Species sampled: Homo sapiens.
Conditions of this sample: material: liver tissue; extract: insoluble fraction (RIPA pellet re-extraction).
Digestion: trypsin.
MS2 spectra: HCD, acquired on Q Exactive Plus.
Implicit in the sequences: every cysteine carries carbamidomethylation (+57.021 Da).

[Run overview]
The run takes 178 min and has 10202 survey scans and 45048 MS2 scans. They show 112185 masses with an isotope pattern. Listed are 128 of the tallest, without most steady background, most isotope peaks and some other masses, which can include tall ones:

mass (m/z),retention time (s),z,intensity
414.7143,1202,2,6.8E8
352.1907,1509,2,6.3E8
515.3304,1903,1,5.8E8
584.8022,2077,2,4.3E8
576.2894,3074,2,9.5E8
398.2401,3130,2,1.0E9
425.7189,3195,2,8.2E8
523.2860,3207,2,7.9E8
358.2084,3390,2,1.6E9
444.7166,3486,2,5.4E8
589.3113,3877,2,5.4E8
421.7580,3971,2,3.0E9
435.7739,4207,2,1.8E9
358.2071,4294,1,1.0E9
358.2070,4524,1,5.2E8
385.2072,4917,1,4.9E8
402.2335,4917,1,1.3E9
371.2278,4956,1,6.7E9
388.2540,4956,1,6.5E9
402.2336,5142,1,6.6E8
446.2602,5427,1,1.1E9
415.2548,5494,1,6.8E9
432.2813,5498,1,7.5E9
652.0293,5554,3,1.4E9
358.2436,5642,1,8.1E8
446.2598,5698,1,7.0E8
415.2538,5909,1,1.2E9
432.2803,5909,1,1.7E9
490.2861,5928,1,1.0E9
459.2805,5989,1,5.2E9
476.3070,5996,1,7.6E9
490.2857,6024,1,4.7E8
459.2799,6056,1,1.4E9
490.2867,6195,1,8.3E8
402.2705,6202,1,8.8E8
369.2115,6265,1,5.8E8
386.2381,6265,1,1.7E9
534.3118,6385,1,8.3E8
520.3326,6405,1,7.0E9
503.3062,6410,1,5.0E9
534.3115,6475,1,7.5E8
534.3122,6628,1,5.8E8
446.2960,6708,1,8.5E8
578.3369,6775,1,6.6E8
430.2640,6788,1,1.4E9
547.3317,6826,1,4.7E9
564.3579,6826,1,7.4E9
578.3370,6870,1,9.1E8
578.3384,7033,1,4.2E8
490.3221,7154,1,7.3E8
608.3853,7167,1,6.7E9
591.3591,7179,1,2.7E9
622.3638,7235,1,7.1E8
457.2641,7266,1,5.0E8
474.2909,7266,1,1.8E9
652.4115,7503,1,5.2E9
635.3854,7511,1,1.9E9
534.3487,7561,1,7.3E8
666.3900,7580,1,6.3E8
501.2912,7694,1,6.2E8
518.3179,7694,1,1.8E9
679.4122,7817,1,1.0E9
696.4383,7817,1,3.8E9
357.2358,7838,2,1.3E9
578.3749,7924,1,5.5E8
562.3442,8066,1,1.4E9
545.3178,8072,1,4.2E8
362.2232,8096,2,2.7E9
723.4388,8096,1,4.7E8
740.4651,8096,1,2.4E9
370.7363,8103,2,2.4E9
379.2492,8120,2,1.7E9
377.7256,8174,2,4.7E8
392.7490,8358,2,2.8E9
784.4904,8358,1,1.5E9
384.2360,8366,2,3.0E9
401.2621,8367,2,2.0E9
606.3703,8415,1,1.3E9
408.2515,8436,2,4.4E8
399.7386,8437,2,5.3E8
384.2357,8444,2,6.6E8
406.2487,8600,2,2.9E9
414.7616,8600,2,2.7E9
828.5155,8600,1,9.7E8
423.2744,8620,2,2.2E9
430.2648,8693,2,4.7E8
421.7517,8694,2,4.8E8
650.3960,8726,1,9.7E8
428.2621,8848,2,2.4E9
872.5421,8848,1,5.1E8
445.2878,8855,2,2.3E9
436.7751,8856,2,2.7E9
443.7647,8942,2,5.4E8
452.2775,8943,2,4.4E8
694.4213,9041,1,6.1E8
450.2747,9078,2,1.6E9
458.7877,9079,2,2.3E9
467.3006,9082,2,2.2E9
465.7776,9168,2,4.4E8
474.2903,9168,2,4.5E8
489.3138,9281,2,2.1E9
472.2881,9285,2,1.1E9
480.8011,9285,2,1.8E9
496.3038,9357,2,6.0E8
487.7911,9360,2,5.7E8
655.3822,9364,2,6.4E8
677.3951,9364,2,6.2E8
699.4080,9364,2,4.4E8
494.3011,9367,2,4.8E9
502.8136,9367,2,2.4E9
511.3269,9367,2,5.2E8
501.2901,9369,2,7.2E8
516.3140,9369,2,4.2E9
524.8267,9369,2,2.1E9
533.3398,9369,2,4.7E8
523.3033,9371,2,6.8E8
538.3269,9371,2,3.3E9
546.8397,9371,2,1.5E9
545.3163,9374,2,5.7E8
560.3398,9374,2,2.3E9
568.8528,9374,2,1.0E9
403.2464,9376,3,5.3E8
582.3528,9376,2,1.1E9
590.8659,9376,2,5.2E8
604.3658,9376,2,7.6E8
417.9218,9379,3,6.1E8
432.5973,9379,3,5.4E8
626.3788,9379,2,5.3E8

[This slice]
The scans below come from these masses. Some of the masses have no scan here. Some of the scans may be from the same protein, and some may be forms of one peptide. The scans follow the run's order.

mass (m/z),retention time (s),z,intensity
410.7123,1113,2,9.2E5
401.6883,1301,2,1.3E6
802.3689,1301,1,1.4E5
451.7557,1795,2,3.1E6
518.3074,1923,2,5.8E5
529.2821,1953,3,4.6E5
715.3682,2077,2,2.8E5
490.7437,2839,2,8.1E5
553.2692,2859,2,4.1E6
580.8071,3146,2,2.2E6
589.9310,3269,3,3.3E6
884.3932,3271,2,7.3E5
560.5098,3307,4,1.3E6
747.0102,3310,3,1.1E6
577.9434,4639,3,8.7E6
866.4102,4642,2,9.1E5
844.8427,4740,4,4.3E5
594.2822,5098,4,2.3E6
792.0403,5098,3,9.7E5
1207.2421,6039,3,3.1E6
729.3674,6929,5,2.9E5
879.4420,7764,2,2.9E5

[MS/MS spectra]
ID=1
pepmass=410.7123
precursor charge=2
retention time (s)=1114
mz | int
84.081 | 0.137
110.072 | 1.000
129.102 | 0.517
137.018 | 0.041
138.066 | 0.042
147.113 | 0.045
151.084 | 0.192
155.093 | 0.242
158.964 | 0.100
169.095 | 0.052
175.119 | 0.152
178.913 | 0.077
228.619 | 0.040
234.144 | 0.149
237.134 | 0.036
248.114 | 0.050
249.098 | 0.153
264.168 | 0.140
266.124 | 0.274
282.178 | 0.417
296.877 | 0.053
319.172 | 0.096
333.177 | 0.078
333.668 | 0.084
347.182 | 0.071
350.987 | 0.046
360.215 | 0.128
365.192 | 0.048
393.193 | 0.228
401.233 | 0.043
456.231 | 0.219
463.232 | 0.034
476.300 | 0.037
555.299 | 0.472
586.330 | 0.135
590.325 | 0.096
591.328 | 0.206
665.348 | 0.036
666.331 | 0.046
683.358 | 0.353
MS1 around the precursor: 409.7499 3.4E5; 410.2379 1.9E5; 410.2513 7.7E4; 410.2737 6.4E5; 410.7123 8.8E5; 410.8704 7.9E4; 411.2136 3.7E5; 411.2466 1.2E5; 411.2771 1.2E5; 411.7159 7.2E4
Interpreted peaks: [(110.072, "imm H"), (555.299, "y5"), (683.358, "y6"), (266.124, "b2"), (456.231, "y4"), (249.098, "b2-NH3"), (175.119, "y1"), (319.172, "y3"), (333.668, "y6-NH3^2"), (333.177, "y6-H2O^2"), (347.182, "b3-H2O"), (248.114, "b2-H2O"), (365.192, "b3"), (666.331, "y6-NH3"), (228.619, "y4^2"), (665.348, "y6-H2O"), (237.134, "int(VH)")]
Hits:
#1 HQVHGSR (near certain)

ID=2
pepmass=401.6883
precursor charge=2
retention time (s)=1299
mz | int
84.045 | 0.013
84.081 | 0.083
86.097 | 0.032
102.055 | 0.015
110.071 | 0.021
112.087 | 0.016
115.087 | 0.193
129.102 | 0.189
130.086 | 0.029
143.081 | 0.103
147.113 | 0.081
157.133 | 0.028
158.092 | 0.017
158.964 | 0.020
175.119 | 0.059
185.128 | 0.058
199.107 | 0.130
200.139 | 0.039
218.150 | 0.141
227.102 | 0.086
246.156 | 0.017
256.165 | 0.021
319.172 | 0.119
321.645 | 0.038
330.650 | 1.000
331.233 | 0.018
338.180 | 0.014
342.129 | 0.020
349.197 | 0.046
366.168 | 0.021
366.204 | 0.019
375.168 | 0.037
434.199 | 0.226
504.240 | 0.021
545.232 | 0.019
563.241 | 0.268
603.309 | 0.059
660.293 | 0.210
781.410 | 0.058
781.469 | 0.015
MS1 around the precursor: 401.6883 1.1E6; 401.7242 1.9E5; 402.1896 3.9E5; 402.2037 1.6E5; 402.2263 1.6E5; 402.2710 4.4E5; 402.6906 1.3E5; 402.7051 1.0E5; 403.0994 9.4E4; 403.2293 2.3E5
Interpreted peaks: [(330.650, "y6^2"), (563.241, "y5"), (434.199, "y4"), (660.293, "y6"), (115.087, "a2"), (199.107, "int(PE-CO)"), (319.172, "y3"), (143.081, "b2"), (227.102, "int(PE)"), (175.119, "y1"), (321.645, "y6-H2O^2"), (366.168, "y7^2"), (342.129, "int(PED)"), (545.232, "y5-H2O"), (158.092, "y1-NH3"), (112.087, "imm R-NH3"), (102.055, "imm E"), (84.045, "imm E-H2O")]
Hits:
#1 AAPEDSGR (near certain)

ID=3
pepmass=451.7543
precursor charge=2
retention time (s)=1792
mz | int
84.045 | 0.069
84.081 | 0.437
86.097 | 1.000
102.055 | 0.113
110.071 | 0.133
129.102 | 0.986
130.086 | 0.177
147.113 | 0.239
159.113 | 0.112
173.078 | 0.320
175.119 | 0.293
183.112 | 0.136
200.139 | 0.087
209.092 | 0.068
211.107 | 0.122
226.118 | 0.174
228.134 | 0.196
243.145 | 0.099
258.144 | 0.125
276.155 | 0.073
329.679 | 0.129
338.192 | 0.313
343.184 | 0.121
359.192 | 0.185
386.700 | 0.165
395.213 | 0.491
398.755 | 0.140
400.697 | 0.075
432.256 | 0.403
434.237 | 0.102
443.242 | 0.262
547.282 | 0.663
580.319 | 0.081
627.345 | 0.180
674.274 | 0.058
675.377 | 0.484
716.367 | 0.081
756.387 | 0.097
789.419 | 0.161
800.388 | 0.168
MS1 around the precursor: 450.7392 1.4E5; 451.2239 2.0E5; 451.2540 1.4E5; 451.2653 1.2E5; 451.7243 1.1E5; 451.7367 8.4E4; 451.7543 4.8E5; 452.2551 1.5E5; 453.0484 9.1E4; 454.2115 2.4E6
Interpreted peaks: [(86.097, "imm L/I"), (547.282, "y5"), (395.213, "y7^2"), (675.377, "y6"), (84.081, "imm K-NH3"), (432.256, "y4"), (338.192, "y6^2"), (175.119, "y1"), (443.242, "p-NH3^2"), (228.134, "b2"), (386.700, "y7-NH3^2"), (789.419, "y7"), (329.679, "y6-NH3^2"), (258.144, "int(GSL)"), (211.107, "b2-NH3"), (243.145, "int(NK)"), (200.139, "a2")]
Hits:
#1 LNKDGSLR (near certain)

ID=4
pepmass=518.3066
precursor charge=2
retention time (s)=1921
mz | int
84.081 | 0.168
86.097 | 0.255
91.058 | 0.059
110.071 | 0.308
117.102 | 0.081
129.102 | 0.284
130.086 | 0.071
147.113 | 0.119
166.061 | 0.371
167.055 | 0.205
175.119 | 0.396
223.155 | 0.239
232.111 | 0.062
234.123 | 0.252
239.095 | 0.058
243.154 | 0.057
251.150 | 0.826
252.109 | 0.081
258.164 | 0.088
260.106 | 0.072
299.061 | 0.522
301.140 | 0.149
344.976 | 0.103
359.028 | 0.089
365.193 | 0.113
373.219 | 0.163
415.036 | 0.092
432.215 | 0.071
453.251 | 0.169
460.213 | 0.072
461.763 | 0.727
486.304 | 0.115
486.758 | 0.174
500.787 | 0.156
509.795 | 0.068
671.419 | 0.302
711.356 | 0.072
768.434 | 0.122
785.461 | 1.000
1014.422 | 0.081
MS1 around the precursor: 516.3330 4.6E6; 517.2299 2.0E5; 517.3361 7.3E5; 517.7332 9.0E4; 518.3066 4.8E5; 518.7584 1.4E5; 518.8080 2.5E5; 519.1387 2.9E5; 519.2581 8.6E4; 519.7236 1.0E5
Interpreted peaks: [(785.461, "y7"), (251.150, "b2"), (461.763, "y8^2"), (175.119, "y1"), (110.071, "imm H"), (671.419, "y6"), (86.097, "imm L/I"), (223.155, "a2"), (453.251, "y8-NH3^2"), (84.081, "imm K-NH3"), (373.219, "y3"), (768.434, "y7-NH3"), (486.304, "y4"), (365.193, "b3"), (252.109, "int(HN)"), (509.795, "p-NH3^2")]
Hits:
#1 LHNGKLPTR (near certain)

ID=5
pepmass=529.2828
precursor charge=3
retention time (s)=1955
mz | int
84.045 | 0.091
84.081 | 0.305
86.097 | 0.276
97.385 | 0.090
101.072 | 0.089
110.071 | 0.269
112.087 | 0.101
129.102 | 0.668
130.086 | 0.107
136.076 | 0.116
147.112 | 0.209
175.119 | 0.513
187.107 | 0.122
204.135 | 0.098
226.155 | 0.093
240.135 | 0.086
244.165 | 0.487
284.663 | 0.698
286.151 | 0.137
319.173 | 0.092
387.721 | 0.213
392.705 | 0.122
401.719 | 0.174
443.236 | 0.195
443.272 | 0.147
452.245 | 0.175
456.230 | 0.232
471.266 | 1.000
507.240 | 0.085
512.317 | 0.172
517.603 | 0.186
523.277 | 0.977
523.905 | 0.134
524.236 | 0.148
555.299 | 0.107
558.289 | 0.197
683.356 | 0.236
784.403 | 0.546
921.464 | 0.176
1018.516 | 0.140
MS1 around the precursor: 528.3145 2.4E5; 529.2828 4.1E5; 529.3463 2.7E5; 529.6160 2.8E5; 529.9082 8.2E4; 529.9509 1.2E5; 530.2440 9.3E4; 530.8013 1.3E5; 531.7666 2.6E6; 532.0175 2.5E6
Interpreted peaks: [(471.266, "b5"), (523.277, "p-H2O^3"), (284.663, "b6^2"), (784.403, "y7"), (175.119, "y1"), (86.097, "imm L/I"), (110.071, "imm H"), (683.356, "y6"), (456.230, "y4"), (558.289, "y10^2"), (443.236, "b9-H2O^2"), (921.464, "y8"), (452.245, "b9^2"), (401.719, "b8^2"), (443.272, "a5"), (1018.516, "y9"), (392.705, "y7^2"), (555.299, "y5"), (112.087, "imm R-NH3"), (319.173, "y3"), (84.045, "imm Q-NH3"), (101.072, "imm Q")]
Hits:
#1 RGGSLPPHTQVHGSR (near certain)

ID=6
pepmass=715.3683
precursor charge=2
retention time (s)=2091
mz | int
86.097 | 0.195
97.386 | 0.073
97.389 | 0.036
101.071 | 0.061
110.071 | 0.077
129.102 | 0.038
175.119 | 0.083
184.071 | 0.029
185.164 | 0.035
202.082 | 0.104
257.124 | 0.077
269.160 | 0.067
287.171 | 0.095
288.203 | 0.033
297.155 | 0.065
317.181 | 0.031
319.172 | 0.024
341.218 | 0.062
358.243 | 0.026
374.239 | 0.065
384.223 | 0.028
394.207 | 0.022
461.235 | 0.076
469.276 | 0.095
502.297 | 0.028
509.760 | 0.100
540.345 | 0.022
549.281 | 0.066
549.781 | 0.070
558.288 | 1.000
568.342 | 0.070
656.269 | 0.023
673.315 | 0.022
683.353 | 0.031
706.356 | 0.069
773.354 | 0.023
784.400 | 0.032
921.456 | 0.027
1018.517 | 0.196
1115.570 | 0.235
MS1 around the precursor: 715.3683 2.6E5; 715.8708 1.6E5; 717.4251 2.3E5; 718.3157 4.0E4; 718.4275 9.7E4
Relative to scan 5, this peptide measures about 156.10 Da lighter. Recurring here: scan 5's y1, y3, y6, y7, y8, y9 and y10^2.
Interpreted peaks: [(558.288, "y10^2"), (1115.570, "y10"), (1018.517, "y9"), (86.097, "imm L/I"), (202.082, "b3"), (509.760, "y9^2"), (175.119, "y1"), (110.071, "imm H"), (461.235, "y8^2"), (549.781, "y10-H2O^2+i"), (706.356, "p-H2O^2"), (549.281, "y10-H2O^2"), (297.155, "b4-H2O"), (101.071, "imm Q"), (784.400, "y7"), (683.353, "y6"), (184.071, "b3-H2O"), (921.456, "y8"), (319.172, "y3"), (394.207, "b5-H2O")]
Hits:
#1 GGSLPPHTQVHGSR (near certain)

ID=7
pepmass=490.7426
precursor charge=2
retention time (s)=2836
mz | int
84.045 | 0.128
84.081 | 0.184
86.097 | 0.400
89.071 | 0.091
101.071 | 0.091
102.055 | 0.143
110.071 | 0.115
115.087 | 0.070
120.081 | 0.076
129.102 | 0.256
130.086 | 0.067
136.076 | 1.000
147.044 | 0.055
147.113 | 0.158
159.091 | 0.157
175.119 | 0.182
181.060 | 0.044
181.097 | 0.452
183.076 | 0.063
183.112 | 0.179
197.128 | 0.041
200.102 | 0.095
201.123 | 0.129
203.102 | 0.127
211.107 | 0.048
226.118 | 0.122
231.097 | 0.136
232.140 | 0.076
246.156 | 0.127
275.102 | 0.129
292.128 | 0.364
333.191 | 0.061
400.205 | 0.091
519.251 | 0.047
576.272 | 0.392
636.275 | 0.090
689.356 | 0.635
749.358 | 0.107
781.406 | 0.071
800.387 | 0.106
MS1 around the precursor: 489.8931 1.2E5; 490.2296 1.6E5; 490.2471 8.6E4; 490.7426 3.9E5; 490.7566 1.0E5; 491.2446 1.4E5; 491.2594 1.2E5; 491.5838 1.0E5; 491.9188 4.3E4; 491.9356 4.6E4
Interpreted peaks: [(136.076, "imm Y"), (689.356, "y7"), (86.097, "imm L/I"), (576.272, "y6"), (292.128, "b2"), (175.119, "y1"), (102.055, "imm E"), (275.102, "b2-NH3"), (84.045, "imm E-H2O"), (246.156, "y2"), (800.387, "y8-NH3"), (101.071, "imm Q"), (400.205, "y8-H2O^2"), (519.251, "y5")]
Hits:
#1 YQLGSGEAR (near certain)

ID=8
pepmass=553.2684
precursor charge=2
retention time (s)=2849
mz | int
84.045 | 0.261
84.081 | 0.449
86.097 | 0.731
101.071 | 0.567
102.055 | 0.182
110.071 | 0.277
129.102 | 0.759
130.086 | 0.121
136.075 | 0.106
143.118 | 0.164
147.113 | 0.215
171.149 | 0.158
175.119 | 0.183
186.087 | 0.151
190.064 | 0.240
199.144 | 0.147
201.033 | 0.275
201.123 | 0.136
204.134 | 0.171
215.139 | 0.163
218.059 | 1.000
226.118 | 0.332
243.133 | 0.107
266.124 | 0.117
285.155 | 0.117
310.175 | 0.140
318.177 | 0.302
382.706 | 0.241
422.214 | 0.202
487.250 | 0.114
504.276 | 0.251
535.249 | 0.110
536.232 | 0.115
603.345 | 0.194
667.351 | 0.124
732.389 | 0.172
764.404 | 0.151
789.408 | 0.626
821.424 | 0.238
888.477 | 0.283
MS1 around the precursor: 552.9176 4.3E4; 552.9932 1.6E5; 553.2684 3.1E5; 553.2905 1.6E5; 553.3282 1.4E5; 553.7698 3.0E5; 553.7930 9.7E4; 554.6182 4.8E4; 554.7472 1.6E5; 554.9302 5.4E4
Interpreted peaks: [(218.059, "b2"), (129.102, "y1-H2O"), (789.408, "y8"), (84.081, "imm K-NH3"), (318.177, "y3"), (888.477, "y9"), (84.045, "imm E-H2O"), (504.276, "y5"), (190.064, "a2"), (147.113, "y1"), (603.345, "y6"), (102.055, "imm E"), (732.389, "y7"), (204.134, "y2"), (130.086, "y1-NH3"), (487.250, "y5-NH3")]
Hits:
#1 GCVGEVSVNGK (near certain)

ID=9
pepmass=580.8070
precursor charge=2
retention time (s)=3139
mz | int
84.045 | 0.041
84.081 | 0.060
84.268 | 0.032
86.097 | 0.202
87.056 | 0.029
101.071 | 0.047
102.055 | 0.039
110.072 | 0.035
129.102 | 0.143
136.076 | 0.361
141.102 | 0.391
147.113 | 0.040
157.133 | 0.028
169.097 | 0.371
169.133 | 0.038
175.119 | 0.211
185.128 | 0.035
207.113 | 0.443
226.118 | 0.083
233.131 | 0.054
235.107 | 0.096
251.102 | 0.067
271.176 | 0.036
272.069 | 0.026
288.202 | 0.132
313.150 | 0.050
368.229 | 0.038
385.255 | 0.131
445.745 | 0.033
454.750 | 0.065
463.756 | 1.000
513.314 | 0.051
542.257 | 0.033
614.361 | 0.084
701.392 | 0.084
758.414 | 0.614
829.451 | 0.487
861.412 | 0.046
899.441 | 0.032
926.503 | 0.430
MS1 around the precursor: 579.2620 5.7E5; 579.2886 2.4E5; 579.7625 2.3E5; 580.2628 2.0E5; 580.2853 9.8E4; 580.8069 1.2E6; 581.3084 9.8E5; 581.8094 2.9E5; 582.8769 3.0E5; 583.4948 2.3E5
Interpreted peaks: [(463.756, "y9^2"), (758.414, "y7"), (829.451, "y8"), (207.113, "a2"), (926.503, "y9"), (141.102, "int(PA-CO)"), (169.097, "int(PA)"), (136.076, "imm Y"), (175.119, "y1"), (86.097, "imm L/I"), (288.202, "y2"), (385.255, "y3"), (235.107, "b2"), (701.392, "y6"), (614.361, "y5"), (226.118, "int(QP)"), (454.750, "y9-H2O^2"), (513.314, "y4"), (313.150, "int(PAGS)"), (101.071, "imm Q"), (84.045, "imm Q-NH3"), (368.229, "y3-NH3"), (271.176, "y2-NH3"), (542.257, "int(PAGSTQ)")]
Hits:
#1 AYPAGSTQPIR (near certain)

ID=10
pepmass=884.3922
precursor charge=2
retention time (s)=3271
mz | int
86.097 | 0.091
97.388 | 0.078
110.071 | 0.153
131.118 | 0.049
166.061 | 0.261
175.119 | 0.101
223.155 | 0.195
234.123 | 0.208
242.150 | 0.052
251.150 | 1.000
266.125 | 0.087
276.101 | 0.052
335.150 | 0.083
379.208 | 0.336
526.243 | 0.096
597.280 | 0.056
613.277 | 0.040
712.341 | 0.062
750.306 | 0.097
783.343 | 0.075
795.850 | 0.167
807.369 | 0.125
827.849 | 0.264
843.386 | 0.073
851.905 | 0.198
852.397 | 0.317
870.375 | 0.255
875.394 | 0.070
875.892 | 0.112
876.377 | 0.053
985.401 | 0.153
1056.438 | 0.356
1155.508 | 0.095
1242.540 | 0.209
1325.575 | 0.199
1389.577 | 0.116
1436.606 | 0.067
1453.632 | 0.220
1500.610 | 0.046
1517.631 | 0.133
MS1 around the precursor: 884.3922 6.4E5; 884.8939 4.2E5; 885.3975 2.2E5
Interpreted peaks: [(251.150, "b2"), (1056.438, "y9"), (379.208, "b3"), (852.397, "p-CH4SO^2"), (827.849, "y14^2"), (870.375, "y7"), (1453.632, "y13-CH4SO"), (1242.540, "y11"), (1325.575, "y12-CH4SO"), (223.155, "a2"), (795.850, "y14-CH4SO^2"), (110.071, "imm H"), (985.401, "y8"), (1517.631, "y13"), (1389.577, "y12"), (875.892, "p-H2O^2+i"), (175.119, "y1"), (526.243, "b4"), (1155.508, "y10"), (86.097, "imm L/I"), (266.125, "int(HQ)"), (335.150, "y2"), (783.343, "y6"), (875.394, "p-H2O^2"), (712.341, "b6"), (597.280, "y4"), (276.101, "int(QM(ox))"), (1500.610, "y13-NH3"), (613.277, "b5")]
Hits:
#1 LHQM(ox)SVADSGEYVCR (near certain)

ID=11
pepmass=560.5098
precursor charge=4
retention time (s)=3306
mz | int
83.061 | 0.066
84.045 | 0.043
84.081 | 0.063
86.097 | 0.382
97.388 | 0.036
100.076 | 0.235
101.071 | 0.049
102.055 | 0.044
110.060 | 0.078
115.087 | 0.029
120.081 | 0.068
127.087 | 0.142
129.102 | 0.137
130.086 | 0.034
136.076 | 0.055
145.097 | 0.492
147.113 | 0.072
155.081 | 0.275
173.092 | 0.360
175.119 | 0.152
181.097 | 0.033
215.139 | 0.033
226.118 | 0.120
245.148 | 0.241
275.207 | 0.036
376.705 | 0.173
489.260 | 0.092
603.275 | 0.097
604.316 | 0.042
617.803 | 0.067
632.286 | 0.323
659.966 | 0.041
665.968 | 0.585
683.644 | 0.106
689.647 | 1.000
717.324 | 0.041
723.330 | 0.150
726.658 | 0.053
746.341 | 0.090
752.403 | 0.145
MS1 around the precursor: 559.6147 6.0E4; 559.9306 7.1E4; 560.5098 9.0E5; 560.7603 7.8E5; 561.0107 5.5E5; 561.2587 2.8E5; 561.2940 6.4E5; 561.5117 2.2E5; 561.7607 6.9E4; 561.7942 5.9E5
Interpreted peaks: [(689.647, "y17^3"), (665.968, "y16^3"), (145.097, "a2"), (86.097, "imm L/I"), (173.092, "b2"), (632.286, "y15^3"), (155.081, "b2-H2O"), (245.148, "y4^2"), (175.119, "y1"), (723.330, "y18^3"), (226.118, "b3-H2O"), (603.275, "y14^3"), (489.260, "y8^2"), (746.341, "y12^2"), (617.803, "y10^2"), (136.076, "imm Y"), (604.316, "y5")]
Hits:
#1 ATATSCRPCPCPYIDASRR (near certain)

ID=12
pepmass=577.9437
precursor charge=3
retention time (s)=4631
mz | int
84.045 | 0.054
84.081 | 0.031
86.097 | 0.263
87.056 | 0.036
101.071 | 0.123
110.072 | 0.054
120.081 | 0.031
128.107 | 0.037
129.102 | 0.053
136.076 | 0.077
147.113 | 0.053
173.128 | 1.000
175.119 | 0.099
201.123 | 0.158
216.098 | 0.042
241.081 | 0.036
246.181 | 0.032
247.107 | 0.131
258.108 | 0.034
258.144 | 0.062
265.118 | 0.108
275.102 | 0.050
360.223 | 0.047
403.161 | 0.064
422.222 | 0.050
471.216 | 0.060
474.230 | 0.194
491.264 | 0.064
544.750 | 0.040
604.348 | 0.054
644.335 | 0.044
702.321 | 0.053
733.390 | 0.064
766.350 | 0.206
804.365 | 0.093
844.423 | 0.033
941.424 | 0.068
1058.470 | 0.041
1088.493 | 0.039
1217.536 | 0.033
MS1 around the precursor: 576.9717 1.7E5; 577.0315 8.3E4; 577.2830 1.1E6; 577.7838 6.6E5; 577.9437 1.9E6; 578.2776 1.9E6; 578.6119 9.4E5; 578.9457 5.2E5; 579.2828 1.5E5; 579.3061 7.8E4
Interpreted peaks: [(173.128, "a2"), (86.097, "imm L/I"), (766.350, "y14^2"), (474.230, "y4"), (201.123, "b2"), (175.119, "y1"), (804.365, "y7"), (941.424, "y8"), (258.144, "b3"), (471.216, "y8^2"), (110.072, "imm H"), (84.045, "imm E-H2O"), (702.321, "y12^2"), (216.098, "int(GAS)"), (544.750, "b10^2"), (1217.536, "y10"), (120.081, "imm F")]
Hits:
#1 SIGASVEFHCAVPSDR (near certain)
Likely also present: EYQELMNVK, charge 2, m/z 577.28; its peaks: y1 147.113, y2 246.181, y3 360.223, y4 491.264, y5 604.348, y6 733.390

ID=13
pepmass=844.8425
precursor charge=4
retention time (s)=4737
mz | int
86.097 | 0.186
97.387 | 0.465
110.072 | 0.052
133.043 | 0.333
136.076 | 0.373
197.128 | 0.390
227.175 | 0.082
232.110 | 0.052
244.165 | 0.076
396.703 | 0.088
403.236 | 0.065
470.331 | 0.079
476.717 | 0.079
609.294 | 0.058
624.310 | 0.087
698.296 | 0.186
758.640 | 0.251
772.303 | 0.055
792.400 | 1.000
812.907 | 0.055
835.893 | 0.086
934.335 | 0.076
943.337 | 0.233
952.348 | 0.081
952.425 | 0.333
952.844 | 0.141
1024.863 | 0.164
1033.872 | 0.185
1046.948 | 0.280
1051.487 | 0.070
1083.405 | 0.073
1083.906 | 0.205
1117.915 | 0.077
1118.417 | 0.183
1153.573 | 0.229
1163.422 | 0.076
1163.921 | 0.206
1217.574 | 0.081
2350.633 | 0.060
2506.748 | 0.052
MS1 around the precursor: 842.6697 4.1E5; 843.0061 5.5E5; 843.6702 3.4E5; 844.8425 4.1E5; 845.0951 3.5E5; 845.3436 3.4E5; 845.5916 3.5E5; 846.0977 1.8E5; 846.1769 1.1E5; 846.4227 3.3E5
Interpreted peaks: [(792.400, "y8"), (136.076, "imm Y"), (952.425, "y9"), (133.043, "imm C(cam)"), (943.337, "b17-H2O^2"), (1163.921, "b20^2+i"), (1033.872, "b18^2"), (1024.863, "b18-H2O^2"), (952.844, "b17^2+i"), (396.703, "y8^2"), (624.310, "y6"), (952.348, "b17^2"), (476.717, "y9^2"), (1163.422, "b20^2"), (1083.405, "b19^2"), (1051.487, "y10"), (772.303, "b6"), (110.072, "imm H")]
Hits:
#1 DRPCQN(deam)GGQCHDSESSSYVCVCPAGFTGSR (very likely)

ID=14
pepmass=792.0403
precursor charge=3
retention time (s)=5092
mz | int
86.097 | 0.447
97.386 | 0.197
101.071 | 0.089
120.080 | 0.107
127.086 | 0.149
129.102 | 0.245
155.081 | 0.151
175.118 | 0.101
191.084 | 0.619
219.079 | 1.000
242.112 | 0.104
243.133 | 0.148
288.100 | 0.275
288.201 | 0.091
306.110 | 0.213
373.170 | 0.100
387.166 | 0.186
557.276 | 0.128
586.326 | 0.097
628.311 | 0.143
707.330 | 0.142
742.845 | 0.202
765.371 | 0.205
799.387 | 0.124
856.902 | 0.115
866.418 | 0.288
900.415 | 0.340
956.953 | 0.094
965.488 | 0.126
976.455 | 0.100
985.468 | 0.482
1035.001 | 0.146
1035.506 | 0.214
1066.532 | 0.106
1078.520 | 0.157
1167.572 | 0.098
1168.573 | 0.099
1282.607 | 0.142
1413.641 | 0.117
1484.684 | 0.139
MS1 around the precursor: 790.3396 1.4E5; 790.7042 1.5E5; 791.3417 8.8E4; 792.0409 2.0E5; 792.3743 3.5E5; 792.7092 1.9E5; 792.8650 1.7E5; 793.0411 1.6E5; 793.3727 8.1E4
Interpreted peaks: [(219.079, "b2"), (191.084, "a2"), (985.468, "y19^2"), (86.097, "imm L/I"), (900.415, "y17^2"), (866.418, "y8"), (288.100, "b3-H2O"), (1035.506, "y20^2+i"), (306.110, "b3"), (765.371, "y7"), (742.845, "y14^2"), (387.166, "b4-H2O"), (1078.520, "y21^2"), (155.081, "b2-CH4SO"), (1035.001, "y20^2"), (628.311, "y6"), (1282.607, "y12"), (707.330, "y13^2"), (1484.684, "y14"), (557.276, "y5"), (965.488, "y9"), (799.387, "y15^2"), (1413.641, "y13"), (856.902, "y16^2"), (1066.532, "y10"), (242.112, "b3-CH4SO"), (175.118, "y1"), (373.170, "int(GLSD)"), (976.455, "y19-H2O^2"), (1168.573, "y11+i"), (1167.572, "y11"), (956.953, "y18^2")]
Hits:
#1 M(ox)ASVGLSDIAMDTTVTHATSHGR (near certain)

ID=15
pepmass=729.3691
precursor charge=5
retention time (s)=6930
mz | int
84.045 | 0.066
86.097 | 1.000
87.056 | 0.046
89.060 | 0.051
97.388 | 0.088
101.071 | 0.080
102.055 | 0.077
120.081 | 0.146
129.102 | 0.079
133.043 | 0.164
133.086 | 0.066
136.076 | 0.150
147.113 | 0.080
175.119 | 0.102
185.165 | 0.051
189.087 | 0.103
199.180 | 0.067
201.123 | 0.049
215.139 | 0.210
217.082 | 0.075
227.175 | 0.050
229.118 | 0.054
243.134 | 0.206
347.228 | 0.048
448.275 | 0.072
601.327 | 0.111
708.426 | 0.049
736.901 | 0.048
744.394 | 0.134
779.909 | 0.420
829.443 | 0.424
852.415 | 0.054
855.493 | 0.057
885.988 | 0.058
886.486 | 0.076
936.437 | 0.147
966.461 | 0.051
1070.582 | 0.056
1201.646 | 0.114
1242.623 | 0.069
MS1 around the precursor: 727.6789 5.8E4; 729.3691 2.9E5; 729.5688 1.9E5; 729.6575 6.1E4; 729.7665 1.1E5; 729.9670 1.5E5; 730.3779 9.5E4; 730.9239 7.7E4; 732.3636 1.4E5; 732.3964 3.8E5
Interpreted peaks: [(86.097, "imm L/I"), (829.443, "y14^2"), (779.909, "y13^2"), (215.139, "a2"), (243.134, "b2"), (133.043, "imm C(cam)"), (136.076, "imm Y"), (744.394, "y12^2"), (1201.646, "y9"), (601.327, "y9^2"), (189.087, "int(ES-CO)"), (175.119, "y1"), (101.071, "imm Q"), (102.055, "imm E"), (886.486, "y15^2+i"), (217.082, "int(ES)"), (84.045, "imm E-H2O"), (885.988, "y15^2"), (229.118, "int(LD)"), (201.123, "int(SL)"), (87.056, "imm N")]
Hits:
#1 IESSSASLAN(deam)GHTLDLNCLVASQAPHTITWYKR as its M+1 isotope (long shot)
#2 IESSSASLANGHTLDLNCLVASQAPHTITWYKR as its M+2 isotope (long shot)

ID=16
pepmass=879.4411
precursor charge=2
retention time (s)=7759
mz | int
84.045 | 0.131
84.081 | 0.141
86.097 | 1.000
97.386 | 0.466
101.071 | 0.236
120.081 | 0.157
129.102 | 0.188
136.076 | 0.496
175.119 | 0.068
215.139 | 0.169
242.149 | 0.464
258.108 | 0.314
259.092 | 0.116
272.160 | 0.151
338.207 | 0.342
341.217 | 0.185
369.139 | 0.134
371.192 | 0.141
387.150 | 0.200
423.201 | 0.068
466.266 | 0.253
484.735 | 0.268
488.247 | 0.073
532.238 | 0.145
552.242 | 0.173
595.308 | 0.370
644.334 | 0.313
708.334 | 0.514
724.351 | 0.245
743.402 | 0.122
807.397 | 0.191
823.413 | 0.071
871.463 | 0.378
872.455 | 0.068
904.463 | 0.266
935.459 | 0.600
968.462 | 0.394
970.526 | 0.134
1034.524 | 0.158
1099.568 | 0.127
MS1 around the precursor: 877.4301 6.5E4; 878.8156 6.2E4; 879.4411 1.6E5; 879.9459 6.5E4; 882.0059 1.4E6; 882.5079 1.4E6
Interpreted peaks: [(86.097, "imm L/I"), (935.459, "y9"), (708.334, "y6"), (242.149, "int(LQ)"), (871.463, "y9-CH4SO"), (595.308, "b5"), (338.207, "b3"), (258.108, "int(QE)"), (644.334, "y6-CH4SO"), (466.266, "b4"), (724.351, "b6"), (101.071, "imm Q"), (387.150, "int(QEE)"), (807.397, "y7"), (552.242, "y4"), (1034.524, "y10"), (371.192, "int(LQE)"), (369.139, "int(QEE-H2O)"), (970.526, "y10-CH4SO"), (84.045, "a1"), (1099.568, "y11-CH4SO"), (743.402, "y7-CH4SO"), (259.092, "int(EE)"), (488.247, "y4-CH4SO"), (823.413, "b7"), (175.119, "y1"), (423.201, "y3")]
Hits:
#1 (pyro)-QLLQEEVGAVGVETM(ox)R (near certain)

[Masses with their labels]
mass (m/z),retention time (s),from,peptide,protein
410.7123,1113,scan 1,HQVHGSR,HSPG2
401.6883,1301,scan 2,AAPEDSGR,HSPG2
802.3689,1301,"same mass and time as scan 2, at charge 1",AAPEDSGR,HSPG2
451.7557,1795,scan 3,LNKDGSLR,HSPG2
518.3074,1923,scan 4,LHNGKLPTR,HSPG2
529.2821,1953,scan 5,RGGSLPPHTQVHGSR,HSPG2
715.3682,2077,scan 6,GGSLPPHTQVHGSR,HSPG2
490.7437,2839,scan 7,YQLGSGEAR,HSPG2
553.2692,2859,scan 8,GCVGEVSVNGK,HSPG2
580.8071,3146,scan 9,AYPAGSTQPIR,HSPG2
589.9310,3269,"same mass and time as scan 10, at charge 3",LHQM(ox)SVADSGEYVCR,HSPG2
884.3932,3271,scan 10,LHQM(ox)SVADSGEYVCR,HSPG2
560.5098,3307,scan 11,ATATSCRPCPCPYIDASRR,HSPG2
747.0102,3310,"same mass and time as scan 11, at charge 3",ATATSCRPCPCPYIDASRR,HSPG2
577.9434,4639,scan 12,SIGASVEFHCAVPSDR,HSPG2
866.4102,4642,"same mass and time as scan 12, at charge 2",SIGASVEFHCAVPSDR,HSPG2
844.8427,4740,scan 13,DRPCQN(deam)GGQCHDSESSSYVCVCPAGFTGSR,HSPG2
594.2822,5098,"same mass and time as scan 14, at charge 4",M(ox)ASVGLSDIAMDTTVTHATSHGR,HSPG2
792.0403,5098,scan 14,M(ox)ASVGLSDIAMDTTVTHATSHGR,HSPG2
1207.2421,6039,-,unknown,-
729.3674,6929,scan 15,IESSSASLAN(deam)GHTLDLNCLVASQAPHTITWYKR as its M+1 isotope (only a guess),"HSPG2, if the peptide is right"
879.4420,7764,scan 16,(pyro)-QLLQEEVGAVGVETM(ox)R,LDHD

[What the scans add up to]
- Scans 1, 2, 3, 4, 5, 6, 7, 8, 9, 10, 11, 12, 13 and 14: 14 peptides of Basement membrane-specific heparan sulfate proteoglycan core protein (HSPG2, P98160). These scans cover residues 702-724, 806-824, 1809-1817, 2087-2101, 2334-2344, 2481-2487, 2683-2697, 3355-3362, 3412-3427, 3850-3879, 4021-4028, 4075-4085 and 4273-4281 of its 4391 residues. Scan 15 may belong here too.